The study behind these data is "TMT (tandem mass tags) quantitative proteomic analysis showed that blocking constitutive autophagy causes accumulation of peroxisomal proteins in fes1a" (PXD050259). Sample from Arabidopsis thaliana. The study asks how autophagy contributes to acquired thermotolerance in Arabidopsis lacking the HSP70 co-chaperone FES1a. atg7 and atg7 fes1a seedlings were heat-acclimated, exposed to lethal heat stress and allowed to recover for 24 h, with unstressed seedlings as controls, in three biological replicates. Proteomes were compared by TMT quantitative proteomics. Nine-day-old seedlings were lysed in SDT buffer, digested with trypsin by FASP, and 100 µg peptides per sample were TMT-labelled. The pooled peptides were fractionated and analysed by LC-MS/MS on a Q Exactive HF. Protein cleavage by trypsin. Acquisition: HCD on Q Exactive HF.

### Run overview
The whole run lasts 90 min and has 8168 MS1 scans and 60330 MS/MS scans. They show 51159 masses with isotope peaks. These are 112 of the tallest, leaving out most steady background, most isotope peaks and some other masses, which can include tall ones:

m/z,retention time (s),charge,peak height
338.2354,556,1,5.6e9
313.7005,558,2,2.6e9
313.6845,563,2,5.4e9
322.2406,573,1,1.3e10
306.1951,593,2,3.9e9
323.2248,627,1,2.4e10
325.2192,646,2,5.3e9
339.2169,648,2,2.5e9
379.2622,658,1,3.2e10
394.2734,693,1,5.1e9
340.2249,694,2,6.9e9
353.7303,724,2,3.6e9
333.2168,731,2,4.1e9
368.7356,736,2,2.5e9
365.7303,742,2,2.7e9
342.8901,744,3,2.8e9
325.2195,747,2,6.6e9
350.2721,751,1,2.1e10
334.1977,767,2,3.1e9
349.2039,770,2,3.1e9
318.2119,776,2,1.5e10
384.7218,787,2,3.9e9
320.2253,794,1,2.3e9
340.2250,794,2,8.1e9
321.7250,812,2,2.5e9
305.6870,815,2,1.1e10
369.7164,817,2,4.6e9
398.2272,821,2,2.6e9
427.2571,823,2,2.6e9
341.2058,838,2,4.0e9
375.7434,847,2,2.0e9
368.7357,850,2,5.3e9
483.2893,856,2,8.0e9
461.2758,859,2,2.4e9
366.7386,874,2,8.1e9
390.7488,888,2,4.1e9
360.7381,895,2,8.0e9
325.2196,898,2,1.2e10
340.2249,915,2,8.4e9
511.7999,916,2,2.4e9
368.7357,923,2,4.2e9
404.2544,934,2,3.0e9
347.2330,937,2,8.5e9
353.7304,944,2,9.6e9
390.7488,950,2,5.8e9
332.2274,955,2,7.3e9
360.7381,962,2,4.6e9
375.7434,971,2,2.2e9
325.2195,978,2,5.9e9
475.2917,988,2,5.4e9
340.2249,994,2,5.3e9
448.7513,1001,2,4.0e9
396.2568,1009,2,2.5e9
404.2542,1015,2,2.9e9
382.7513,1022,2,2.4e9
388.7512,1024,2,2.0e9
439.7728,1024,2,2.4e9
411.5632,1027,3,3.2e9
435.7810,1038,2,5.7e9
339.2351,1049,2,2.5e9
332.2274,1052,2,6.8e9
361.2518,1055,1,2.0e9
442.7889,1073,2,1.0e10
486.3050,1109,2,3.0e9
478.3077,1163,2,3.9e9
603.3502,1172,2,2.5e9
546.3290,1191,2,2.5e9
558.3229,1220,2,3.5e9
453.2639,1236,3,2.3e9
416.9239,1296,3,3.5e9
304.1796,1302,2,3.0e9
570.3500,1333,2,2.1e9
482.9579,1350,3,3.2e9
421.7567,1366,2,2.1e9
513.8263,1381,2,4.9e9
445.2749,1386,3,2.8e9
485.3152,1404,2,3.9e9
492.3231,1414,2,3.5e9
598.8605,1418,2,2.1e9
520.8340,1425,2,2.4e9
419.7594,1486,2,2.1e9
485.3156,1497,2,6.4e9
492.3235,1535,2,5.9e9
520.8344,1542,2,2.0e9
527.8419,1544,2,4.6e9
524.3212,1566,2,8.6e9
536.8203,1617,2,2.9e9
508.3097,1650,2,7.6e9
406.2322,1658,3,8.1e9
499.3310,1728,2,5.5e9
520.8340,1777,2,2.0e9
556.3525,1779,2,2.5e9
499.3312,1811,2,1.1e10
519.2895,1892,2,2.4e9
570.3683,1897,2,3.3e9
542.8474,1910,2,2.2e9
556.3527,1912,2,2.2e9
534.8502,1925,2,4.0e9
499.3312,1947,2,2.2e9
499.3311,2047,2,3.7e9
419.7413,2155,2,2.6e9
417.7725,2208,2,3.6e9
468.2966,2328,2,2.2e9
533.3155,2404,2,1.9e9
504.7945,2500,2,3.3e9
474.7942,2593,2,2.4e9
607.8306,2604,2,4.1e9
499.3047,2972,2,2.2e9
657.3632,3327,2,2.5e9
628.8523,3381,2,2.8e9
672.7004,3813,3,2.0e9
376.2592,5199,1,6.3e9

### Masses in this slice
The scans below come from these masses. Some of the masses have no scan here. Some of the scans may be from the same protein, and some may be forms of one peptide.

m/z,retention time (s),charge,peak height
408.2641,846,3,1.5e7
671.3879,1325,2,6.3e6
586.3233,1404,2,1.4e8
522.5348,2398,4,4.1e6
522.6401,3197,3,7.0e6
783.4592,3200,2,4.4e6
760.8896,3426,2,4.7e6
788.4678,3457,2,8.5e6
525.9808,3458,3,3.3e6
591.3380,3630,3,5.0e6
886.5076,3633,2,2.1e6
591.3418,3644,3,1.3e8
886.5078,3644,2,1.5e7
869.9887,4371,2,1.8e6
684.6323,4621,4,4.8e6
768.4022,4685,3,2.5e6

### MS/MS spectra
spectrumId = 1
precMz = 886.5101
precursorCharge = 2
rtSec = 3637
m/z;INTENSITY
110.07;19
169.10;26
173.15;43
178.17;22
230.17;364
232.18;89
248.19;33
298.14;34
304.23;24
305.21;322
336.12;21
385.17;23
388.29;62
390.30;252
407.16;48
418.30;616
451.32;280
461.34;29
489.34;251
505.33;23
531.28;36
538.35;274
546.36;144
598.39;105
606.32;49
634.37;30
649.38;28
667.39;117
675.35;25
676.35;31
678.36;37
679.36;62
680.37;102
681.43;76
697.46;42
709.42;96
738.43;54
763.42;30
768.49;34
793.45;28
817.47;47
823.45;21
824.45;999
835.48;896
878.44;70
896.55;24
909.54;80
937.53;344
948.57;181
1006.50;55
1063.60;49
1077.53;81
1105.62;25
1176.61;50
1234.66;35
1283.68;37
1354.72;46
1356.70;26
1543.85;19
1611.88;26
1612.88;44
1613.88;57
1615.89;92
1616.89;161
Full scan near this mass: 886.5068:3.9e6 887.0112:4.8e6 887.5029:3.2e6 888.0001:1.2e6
Peptide: [TMTpro]-LAGYDIPAESK[TMTpro]
Conf.: 99%
Runners-up: none in contention
Protein: Trans-cinnamate 4-monooxygenase (CYP73A5, P92994)
Peak labels: internal PA 169.10, internal PAE 298.14, whole tag 305.21, internal GYD 336.12, internal PAES 385.17, a1 390.30, internal AGYD 407.16, b1 418.30, y1 451.32, a2 461.34, b2 489.34, y2 538.35, b3 546.36, y3-H2O 649.38, y3 667.39, a4 681.43, b4 709.42, y4 738.43, y5-H2O 817.47, b5 824.45, y5 835.48, a6 909.54, b6 937.53, y6 948.57, y7 1063.60, b8 1105.62, b9 1234.66, y9 1283.68, y10 1354.72

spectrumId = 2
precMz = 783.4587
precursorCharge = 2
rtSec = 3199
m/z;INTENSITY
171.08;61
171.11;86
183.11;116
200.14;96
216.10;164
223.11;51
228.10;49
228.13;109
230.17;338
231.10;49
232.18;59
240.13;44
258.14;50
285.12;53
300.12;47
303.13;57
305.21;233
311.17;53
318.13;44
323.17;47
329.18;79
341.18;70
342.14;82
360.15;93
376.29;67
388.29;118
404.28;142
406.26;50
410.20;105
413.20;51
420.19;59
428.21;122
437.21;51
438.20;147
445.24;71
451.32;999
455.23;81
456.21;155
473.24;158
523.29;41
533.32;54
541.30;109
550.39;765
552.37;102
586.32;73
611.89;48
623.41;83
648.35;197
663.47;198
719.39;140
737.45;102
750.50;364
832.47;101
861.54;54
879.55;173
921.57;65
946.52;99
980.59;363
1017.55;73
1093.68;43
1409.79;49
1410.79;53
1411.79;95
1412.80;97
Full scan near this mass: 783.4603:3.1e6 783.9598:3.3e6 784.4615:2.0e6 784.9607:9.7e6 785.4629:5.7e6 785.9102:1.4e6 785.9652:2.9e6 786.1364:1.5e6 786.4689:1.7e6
Peptide: IGSTNITESIVK[TMTpro]
Conf.: 99%
Runners-up: none in contention
Protein: Small ribosomal subunit protein uS8c (rps8, P56801)
Peak labels: b2 171.11, internal NI-CO 200.14, internal TN 216.10, internal NI 228.13, internal TE 231.10, b3-H2O 240.13, b3 258.14, internal STN-H2O 285.12, internal TES-H2O 300.12, internal STN 303.13, whole tag 305.21, internal TNI-H2O 311.17, internal TES 318.13, internal TNI 329.18, b4-H2O 341.18, internal GSTN 360.15, a5 445.24, y1 451.32, b5-H2O 455.23, b5-NH3 456.21, b5 473.24, y2 550.39, b6 586.32, y3 663.47, y4 750.50, y5-H2O 861.54, y5 879.55, y6 980.59, y7 1093.68

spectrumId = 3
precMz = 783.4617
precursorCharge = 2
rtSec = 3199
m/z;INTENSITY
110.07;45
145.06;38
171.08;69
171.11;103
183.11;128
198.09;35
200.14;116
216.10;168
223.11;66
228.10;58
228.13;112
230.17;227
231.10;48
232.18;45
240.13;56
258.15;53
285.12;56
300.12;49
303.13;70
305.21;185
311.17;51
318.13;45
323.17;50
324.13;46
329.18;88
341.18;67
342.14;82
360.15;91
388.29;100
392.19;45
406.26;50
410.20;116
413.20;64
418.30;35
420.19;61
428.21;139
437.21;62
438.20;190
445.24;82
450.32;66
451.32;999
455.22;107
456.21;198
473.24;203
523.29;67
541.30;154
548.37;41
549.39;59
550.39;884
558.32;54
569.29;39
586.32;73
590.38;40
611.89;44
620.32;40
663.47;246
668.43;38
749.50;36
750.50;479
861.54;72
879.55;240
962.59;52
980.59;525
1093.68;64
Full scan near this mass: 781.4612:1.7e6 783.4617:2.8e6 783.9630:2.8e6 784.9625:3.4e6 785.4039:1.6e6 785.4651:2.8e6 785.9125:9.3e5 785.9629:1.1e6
Same precursor as scan 2 and at about the same time. Shared peaks include that scan's b6, y1, y2, y3, y4, y5, y6 and y7.
Peptide: IGSTNITESIVK[TMTpro]
Conf.: 99%
Runners-up: none in contention
Protein: Small ribosomal subunit protein uS8c (rps8, P56801)
Peak labels: internal GS 145.06, b2 171.11, internal TN-H2O 198.09, internal NI-CO 200.14, internal TN 216.10, internal NI 228.13, internal TE 231.10, b3-H2O 240.13, b3 258.15, internal STN-H2O 285.12, internal TES-H2O 300.12, internal STN 303.13, whole tag 305.21, internal TNI-H2O 311.17, internal TES 318.13, internal TNI 329.18, b4-H2O 341.18, internal GSTN 360.15, a5 445.24, y1 451.32, b5-H2O 455.22, b5-NH3 456.21, b5 473.24, y2 550.39, a6 558.32, b6-NH3 569.29, b6 586.32, y3 663.47, y4 750.50, y5-H2O 861.54, y5 879.55, y6-H2O 962.59, y6 980.59, y7 1093.68

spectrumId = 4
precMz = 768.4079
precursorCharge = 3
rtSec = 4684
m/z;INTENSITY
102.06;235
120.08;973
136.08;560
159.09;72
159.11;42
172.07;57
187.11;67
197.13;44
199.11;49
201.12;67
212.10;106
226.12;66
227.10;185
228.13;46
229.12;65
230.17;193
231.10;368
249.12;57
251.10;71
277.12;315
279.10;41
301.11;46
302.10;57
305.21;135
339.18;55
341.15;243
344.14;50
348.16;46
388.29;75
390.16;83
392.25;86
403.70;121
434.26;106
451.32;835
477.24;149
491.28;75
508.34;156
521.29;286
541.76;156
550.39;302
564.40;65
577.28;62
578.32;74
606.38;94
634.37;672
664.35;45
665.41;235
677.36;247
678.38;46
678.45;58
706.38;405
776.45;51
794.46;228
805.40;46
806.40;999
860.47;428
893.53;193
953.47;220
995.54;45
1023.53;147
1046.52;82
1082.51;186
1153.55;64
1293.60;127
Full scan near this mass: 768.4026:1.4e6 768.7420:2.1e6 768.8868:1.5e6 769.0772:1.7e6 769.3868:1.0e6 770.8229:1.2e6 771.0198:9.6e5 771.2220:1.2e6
Peptide: [TMTpro]-EGWEFEAASVVEDVK[TMTpro]
Conf.: 99%
Runners-up: none in contention
Protein: Trans-cinnamate 4-monooxygenase (CYP73A5, P92994)
Peak labels: imm(E) 102.06, imm(F) 120.08, imm(W) 159.09, internal SV-CO 159.11, internal SV 187.11, internal VE-CO 201.12, internal VE 229.12, internal EF-CO 249.12, internal EF 277.12, whole tag 305.21, internal VED 344.14, internal FEA 348.16, b1 434.26, y1 451.32, b2 491.28, y2 550.39, y3 665.41, b3 677.36, y4-H2O 776.45, y4 794.46, b4 806.40, y5 893.53, b5 953.47, b6 1082.51, b7 1153.55, b9-H2O 1293.60

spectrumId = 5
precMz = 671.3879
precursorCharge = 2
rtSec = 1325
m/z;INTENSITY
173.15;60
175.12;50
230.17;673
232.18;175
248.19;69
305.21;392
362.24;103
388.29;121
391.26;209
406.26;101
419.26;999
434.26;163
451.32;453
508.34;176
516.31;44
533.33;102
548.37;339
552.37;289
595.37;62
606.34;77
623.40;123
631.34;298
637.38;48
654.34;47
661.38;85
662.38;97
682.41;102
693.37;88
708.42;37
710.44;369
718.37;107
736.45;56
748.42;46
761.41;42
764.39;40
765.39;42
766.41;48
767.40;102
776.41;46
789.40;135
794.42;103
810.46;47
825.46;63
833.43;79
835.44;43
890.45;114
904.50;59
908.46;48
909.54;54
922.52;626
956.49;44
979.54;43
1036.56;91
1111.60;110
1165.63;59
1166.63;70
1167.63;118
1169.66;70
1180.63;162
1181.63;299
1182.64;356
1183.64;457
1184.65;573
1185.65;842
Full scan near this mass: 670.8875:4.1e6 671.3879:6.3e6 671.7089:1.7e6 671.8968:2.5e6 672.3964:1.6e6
Peptide: [TMTpro]-NPDSATK[TMTpro] via the M+1 peak
Conf.: 99%
Runners-up: none in contention
Protein: Trans-cinnamate 4-monooxygenase (CYP73A5, P92994)
Peak labels: whole tag 305.21, a1 391.26, b1 419.26, y1 451.32, b2 516.31, y2 552.37, y3 623.40, b3 631.34, prec-NH3++ 662.38, y4 710.44, b4 718.37, a5 761.41, b5 789.40, y5 825.46, b6 890.45, y6-H2O 904.50, y6 922.52

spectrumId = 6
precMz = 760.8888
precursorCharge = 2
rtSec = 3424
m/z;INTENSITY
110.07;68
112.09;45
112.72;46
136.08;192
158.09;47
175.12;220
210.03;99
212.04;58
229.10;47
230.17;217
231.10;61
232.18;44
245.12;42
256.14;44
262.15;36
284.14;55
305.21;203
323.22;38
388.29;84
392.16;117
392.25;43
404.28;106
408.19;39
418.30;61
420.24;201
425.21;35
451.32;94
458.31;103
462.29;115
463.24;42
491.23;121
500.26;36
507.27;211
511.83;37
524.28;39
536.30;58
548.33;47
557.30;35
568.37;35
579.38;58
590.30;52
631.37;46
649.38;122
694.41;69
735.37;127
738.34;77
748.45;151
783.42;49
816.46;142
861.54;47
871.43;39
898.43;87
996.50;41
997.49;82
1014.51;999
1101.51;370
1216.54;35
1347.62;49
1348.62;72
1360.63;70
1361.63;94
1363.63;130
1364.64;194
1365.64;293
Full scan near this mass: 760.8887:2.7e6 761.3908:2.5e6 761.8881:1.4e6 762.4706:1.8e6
Peptide: [TMTpro]-SDPMYVVYSR
Conf.: 99%
Runners-up: none in contention
Protein: Methyltransferase type 11 domain-containing protein (At4g29590, A0A178UTX2)
Peak labels: imm(R-NH3) 112.09, imm(Y) 136.08, y1-NH3 158.09, y1 175.12, y2-NH3 245.12, y2 262.15, whole tag 305.21, internal PMY 392.16, b1 392.25, y3-NH3 408.19, y3 425.21, internal PMYV 491.23, b2 507.27, y4 524.28, internal PMYVV 590.30, b4 735.37, b5 898.43, y8-H2O 996.50, b6 997.49, y8 1014.51

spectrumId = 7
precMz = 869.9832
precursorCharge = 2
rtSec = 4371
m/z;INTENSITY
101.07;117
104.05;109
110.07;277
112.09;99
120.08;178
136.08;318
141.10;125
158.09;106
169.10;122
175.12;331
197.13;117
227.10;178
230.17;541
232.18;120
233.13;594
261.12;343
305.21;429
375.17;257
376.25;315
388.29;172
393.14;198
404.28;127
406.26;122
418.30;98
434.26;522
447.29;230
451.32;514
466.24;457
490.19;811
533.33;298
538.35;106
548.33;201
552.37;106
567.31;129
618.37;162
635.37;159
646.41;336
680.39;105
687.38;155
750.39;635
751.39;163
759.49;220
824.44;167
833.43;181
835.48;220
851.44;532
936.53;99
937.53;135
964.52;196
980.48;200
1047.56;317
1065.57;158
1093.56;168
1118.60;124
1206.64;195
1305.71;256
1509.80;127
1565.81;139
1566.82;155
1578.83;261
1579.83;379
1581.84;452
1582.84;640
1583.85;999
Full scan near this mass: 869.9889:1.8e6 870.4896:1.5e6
Peptide: [TMTpro]-EVLLTQGVEFGSR
Conf.: 99%
Runners-up: none in contention
Protein: Trans-cinnamate 4-monooxygenase (CYP73A5, P92994)
Peak labels: imm(Q) 101.07, imm(R-NH3) 112.09, imm(F) 120.08, y1-NH3 158.09, y1 175.12, whole tag 305.21, a1 406.26, b1 434.26, y4 466.24, b2 533.33, b3 646.41, b4 759.49, y9 980.48, y10 1093.56, y11 1206.64, y12 1305.71

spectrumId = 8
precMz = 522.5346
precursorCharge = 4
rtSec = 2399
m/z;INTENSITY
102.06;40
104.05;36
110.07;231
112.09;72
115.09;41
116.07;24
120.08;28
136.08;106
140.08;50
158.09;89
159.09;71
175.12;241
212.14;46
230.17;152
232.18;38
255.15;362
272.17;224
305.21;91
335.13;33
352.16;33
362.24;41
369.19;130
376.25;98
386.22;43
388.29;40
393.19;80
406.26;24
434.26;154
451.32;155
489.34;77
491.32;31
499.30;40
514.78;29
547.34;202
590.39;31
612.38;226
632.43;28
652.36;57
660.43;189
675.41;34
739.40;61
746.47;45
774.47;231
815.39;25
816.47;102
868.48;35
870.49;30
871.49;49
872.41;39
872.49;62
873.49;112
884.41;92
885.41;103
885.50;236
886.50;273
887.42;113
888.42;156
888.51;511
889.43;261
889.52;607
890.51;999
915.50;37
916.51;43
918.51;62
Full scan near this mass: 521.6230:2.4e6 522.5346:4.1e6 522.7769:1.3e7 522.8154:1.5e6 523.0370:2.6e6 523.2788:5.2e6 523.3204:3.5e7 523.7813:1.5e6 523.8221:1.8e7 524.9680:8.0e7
Peptide: [TMTpro]-ALWHSEVHDEQK[TMTpro]
Conf.: 70%
Runners-up: none in contention
Protein: Mitochondrial import receptor subunit TOM5 homolog (TOM5, Q9SD80), if the peptide is right
Peak labels: imm(E) 102.06, imm(H) 110.07, imm(W) 159.09, whole tag 305.21, b1 376.25, y1 451.32, b2 489.34, b6++ 514.78, b3 675.41

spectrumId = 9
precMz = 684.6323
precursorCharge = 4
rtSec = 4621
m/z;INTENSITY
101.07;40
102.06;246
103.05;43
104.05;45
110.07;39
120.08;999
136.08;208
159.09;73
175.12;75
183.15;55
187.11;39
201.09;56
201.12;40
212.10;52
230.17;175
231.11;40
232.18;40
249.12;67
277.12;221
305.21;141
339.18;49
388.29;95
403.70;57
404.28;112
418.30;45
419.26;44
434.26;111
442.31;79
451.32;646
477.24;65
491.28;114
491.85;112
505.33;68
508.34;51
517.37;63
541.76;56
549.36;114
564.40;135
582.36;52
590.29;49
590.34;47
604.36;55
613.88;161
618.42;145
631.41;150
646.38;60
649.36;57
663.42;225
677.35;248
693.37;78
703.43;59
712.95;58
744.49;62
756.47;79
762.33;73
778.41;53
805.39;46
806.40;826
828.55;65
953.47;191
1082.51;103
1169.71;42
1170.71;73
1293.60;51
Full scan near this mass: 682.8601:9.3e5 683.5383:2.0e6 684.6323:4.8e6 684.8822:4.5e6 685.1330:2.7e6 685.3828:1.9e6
Relative to scan 4, this peptide measures about 432.30 Da heavier. The peaks in common include that scan's b1, b2, b3, b4, b5, b6 and y1.
Peptide: [TMTpro]-EGWEFEAASVVEDVK[TMTpro]K[TMTpro]
Conf.: 99%
Runners-up: none in contention
Protein: Trans-cinnamate 4-monooxygenase (CYP73A5, P92994)
Peak labels: imm(E) 102.06, imm(F) 120.08, imm(W) 159.09, internal SV 187.11, internal EA 201.09, internal EF-CO 249.12, internal EF 277.12, whole tag 305.21, b1 434.26, y2++ 442.31, y1 451.32, b2 491.28, y3++ 491.85, y4++ 549.36, y5++ 613.88, a3 649.36, y6++ 663.42, b3 677.35, y7++ 712.95, y8++ 756.47, a4 778.41, b4 806.40, b5 953.47, b6 1082.51, b9-H2O 1293.60
Probable co-eluting peptide: [TMTpro]-SLLPLYADIGDSDNVR (3+, m/z 684.70): y1 175.12, b2 505.33, y5 590.29, b3 618.42, y7 762.33, b5 828.55

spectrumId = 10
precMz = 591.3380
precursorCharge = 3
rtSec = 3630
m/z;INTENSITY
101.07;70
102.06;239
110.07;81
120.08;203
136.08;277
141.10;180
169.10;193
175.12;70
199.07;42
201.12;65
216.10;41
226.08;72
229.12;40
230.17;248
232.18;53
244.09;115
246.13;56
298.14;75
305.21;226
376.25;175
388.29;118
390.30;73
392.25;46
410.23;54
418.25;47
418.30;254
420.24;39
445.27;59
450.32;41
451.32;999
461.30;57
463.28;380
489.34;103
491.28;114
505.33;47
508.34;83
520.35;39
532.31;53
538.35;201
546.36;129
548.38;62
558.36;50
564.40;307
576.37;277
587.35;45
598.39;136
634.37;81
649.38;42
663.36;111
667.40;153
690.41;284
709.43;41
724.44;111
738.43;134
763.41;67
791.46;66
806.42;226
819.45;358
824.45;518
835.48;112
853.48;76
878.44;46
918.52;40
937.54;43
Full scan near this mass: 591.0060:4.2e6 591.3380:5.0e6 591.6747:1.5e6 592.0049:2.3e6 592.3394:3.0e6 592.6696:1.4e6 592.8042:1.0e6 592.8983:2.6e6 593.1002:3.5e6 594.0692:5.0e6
Same neutral mass as scan 1, at another charge and at about the same time. Shared peaks include that scan's b4, b5, b6, y1, y2, y3, y4 and y5.
Peptide: [TMTpro]-LAGYDIPAESK[TMTpro]
Conf.: 90%
Runners-up: none in contention
Protein: Trans-cinnamate 4-monooxygenase (CYP73A5, P92994)
Peak labels: imm(E) 102.06, imm(Y) 136.08, internal PAE 298.14, whole tag 305.21, a1 390.30, y5++ 418.25, b1 418.30, y1 451.32, b2 489.34, y2-H2O 520.35, y7++ 532.31, y2 538.35, b3 546.36, y3-H2O 649.38, y3 667.40, b4 709.43, y4 738.43, b5 824.45, y5 835.48, b6 937.54

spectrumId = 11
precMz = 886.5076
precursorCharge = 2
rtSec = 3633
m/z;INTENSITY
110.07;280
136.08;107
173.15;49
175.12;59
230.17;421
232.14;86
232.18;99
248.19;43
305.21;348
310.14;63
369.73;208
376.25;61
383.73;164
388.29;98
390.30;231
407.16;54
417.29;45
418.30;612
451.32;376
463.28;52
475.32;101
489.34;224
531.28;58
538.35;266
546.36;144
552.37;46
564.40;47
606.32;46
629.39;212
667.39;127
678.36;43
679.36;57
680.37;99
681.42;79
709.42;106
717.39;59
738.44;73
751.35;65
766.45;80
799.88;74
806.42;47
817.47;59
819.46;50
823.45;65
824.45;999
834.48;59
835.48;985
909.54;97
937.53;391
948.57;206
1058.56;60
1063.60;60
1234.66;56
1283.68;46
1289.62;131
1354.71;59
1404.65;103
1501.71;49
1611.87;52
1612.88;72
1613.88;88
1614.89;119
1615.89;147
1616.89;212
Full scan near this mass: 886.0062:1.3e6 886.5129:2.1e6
The same precursor as scan 1 and at about the same time. Recurring here: that scan's y1, y2, y3, y5, y6, y7, y9 and y10.
Peptide: [TMTpro]-LAGYDIPAESK[TMTpro]
Conf.: 99%
Runners-up: none in contention
Protein: Trans-cinnamate 4-monooxygenase (CYP73A5, P92994)
Peak labels: imm(Y) 136.08, whole tag 305.21, a1 390.30, internal AGYD 407.16, b1 418.30, y1 451.32, b2 489.34, y2 538.35, b3 546.36, y3 667.39, a4 681.42, b4 709.42, y5-H2O 817.47, b5 824.45, y5 835.48, a6 909.54, b6 937.53, y6 948.57, y7 1063.60, b9 1234.66, y9 1283.68, y10 1354.71

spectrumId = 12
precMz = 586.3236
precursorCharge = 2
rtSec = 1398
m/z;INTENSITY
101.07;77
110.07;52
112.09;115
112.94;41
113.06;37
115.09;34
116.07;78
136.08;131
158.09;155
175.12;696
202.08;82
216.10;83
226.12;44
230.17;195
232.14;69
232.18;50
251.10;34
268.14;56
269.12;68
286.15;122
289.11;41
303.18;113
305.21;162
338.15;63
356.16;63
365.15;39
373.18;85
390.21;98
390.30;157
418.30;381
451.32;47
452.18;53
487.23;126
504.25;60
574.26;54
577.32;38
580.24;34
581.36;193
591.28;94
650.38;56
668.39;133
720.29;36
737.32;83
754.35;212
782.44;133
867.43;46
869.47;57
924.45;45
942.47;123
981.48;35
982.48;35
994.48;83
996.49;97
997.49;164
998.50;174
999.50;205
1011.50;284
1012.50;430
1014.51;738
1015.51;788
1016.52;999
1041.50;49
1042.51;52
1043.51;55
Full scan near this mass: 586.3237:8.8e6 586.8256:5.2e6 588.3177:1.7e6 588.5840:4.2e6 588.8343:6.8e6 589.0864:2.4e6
Peptide: [TMTpro]-IYSNSQR
Conf.: 99%
Runners-up: none in contention
Protein: Small ribosomal subunit protein uS8c (rps8, P56801)
Peak labels: imm(Q) 101.07, imm(R-NH3) 112.09, imm(Y) 136.08, y1-NH3 158.09, y1 175.12, y2-NH3 286.15, internal SNS 289.11, y2 303.18, whole tag 305.21, internal YSN 365.15, y3-NH3 373.18, y3 390.21, a1 390.30, b1 418.30, internal YSNS 452.18, y4-NH3 487.23, y4 504.25, y5-NH3 574.26, prec-H2O++ 577.32, b2 581.36, y5 591.28, b3-H2O 650.38, b3 668.39, y6-NH3 737.32, y6 754.35, b4 782.44, b5 869.47

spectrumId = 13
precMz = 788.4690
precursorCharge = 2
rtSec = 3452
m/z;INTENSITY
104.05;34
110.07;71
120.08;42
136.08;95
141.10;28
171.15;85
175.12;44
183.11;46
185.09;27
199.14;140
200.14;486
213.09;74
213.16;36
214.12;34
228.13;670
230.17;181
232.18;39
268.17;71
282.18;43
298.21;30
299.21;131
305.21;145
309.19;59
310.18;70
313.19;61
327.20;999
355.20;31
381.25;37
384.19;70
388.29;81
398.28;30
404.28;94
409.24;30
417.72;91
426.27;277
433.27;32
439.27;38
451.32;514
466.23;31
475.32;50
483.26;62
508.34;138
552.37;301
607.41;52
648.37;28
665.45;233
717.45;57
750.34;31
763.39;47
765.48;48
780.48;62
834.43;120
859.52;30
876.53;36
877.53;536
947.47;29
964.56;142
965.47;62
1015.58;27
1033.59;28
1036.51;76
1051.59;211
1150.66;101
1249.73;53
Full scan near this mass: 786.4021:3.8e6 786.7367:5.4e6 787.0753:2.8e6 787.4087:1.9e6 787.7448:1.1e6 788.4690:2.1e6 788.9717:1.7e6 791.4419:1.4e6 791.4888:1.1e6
Peptide: NLVVVSSPDLTK[TMTpro]
Conf.: 99%
Runners-up: none in contention
Protein: Trans-cinnamate 4-monooxygenase (CYP73A5, P92994)
Peak labels: internal VV-CO 171.15, internal SP 185.09, internal VV 199.14, a2 200.14, internal PD 213.09, internal LV 213.16, b2 228.13, internal VVV 298.21, a3 299.21, whole tag 305.21, b3-H2O 309.19, b3-NH3 310.18, b3 327.20, a4 398.28, b4-NH3 409.24, b4 426.27, y1 451.32, y2 552.37, y3 665.45, y4 780.48, y5-H2O 859.52, y5 877.53, y6 964.56, y7-H2O 1033.59, y7 1051.59, y8 1150.66, y9 1249.73

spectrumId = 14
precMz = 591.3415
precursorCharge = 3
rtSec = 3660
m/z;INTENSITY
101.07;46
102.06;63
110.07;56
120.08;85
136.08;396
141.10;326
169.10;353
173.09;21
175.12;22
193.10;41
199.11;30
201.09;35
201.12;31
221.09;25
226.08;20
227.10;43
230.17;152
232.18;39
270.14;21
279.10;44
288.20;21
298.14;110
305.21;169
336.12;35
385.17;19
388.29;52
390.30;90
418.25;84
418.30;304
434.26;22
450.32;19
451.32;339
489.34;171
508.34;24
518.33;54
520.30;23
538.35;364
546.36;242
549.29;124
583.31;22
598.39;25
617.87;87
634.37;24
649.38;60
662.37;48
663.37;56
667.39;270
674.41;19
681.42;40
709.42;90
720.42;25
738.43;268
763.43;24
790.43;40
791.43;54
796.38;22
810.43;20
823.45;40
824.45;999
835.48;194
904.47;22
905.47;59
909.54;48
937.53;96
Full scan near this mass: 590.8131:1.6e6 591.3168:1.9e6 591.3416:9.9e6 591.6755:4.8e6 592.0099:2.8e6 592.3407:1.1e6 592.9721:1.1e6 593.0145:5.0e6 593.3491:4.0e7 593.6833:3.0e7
Same neutral mass as scan 11, at another charge and at about the same time. Recurring here: that scan's b3, b4, b5, b6, y1, y2, y3 and y5.
Peptide: [TMTpro]-LAGYDIPAESK[TMTpro]
Conf.: 99%
Runners-up: none in contention
Protein: Trans-cinnamate 4-monooxygenase (CYP73A5, P92994)
Peak labels: imm(E) 102.06, imm(Y) 136.08, internal PA-CO 141.10, internal PA 169.10, internal AE-CO 173.09, internal GY-CO 193.10, internal AE 201.09, internal GY 221.09, internal YD 279.10, internal PAE 298.14, whole tag 305.21, internal GYD 336.12, internal PAES 385.17, a1 390.30, y5++ 418.25, b1 418.30, y1 451.32, b2 489.34, y2 538.35, b3 546.36, y3-H2O 649.38, y3 667.39, a4 681.42, b4 709.42, y4-H2O 720.42, y4 738.43, b5 824.45, y5 835.48, a6 909.54, b6 937.53

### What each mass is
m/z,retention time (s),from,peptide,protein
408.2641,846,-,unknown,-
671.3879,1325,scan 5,[TMTpro]-NPDSATK[TMTpro] via the M+1 peak,CYP73A5
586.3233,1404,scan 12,[TMTpro]-IYSNSQR,rps8
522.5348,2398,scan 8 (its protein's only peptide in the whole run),[TMTpro]-ALWHSEVHDEQK[TMTpro] (uncertain),"TOM5, if the peptide is right (rests on one peptide)"
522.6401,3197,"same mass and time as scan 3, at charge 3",IGSTNITESIVK[TMTpro],rps8
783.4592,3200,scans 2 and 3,IGSTNITESIVK[TMTpro],rps8
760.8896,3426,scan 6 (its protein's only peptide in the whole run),[TMTpro]-SDPMYVVYSR,Methyltransferase type 11 domain-containing protein (A0A178UTX2) (rests on one peptide)
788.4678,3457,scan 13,NLVVVSSPDLTK[TMTpro],CYP73A5
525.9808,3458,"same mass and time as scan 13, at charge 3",NLVVVSSPDLTK[TMTpro],CYP73A5
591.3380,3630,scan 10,[TMTpro]-LAGYDIPAESK[TMTpro],CYP73A5
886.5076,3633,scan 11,[TMTpro]-LAGYDIPAESK[TMTpro],CYP73A5
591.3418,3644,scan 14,[TMTpro]-LAGYDIPAESK[TMTpro],CYP73A5
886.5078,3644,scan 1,[TMTpro]-LAGYDIPAESK[TMTpro],CYP73A5
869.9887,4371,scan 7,[TMTpro]-EVLLTQGVEFGSR,CYP73A5
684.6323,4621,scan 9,[TMTpro]-EGWEFEAASVVEDVK[TMTpro]K[TMTpro],CYP73A5
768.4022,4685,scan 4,[TMTpro]-EGWEFEAASVVEDVK[TMTpro],CYP73A5

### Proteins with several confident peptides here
- Scans 1, 4, 5, 7, 9, 10, 11, 13 and 14: 6 peptides of Trans-cinnamate 4-monooxygenase (CYP73A5, P92994). These scans cover residues 77-101, 148-170 and 385-395 of its 505 residues.
- Scans 2, 3 and 12: 2 peptides of Small ribosomal subunit protein uS8c (rps8, P56801). These scans cover residues 26-37 and 89-95 of its 134 residues.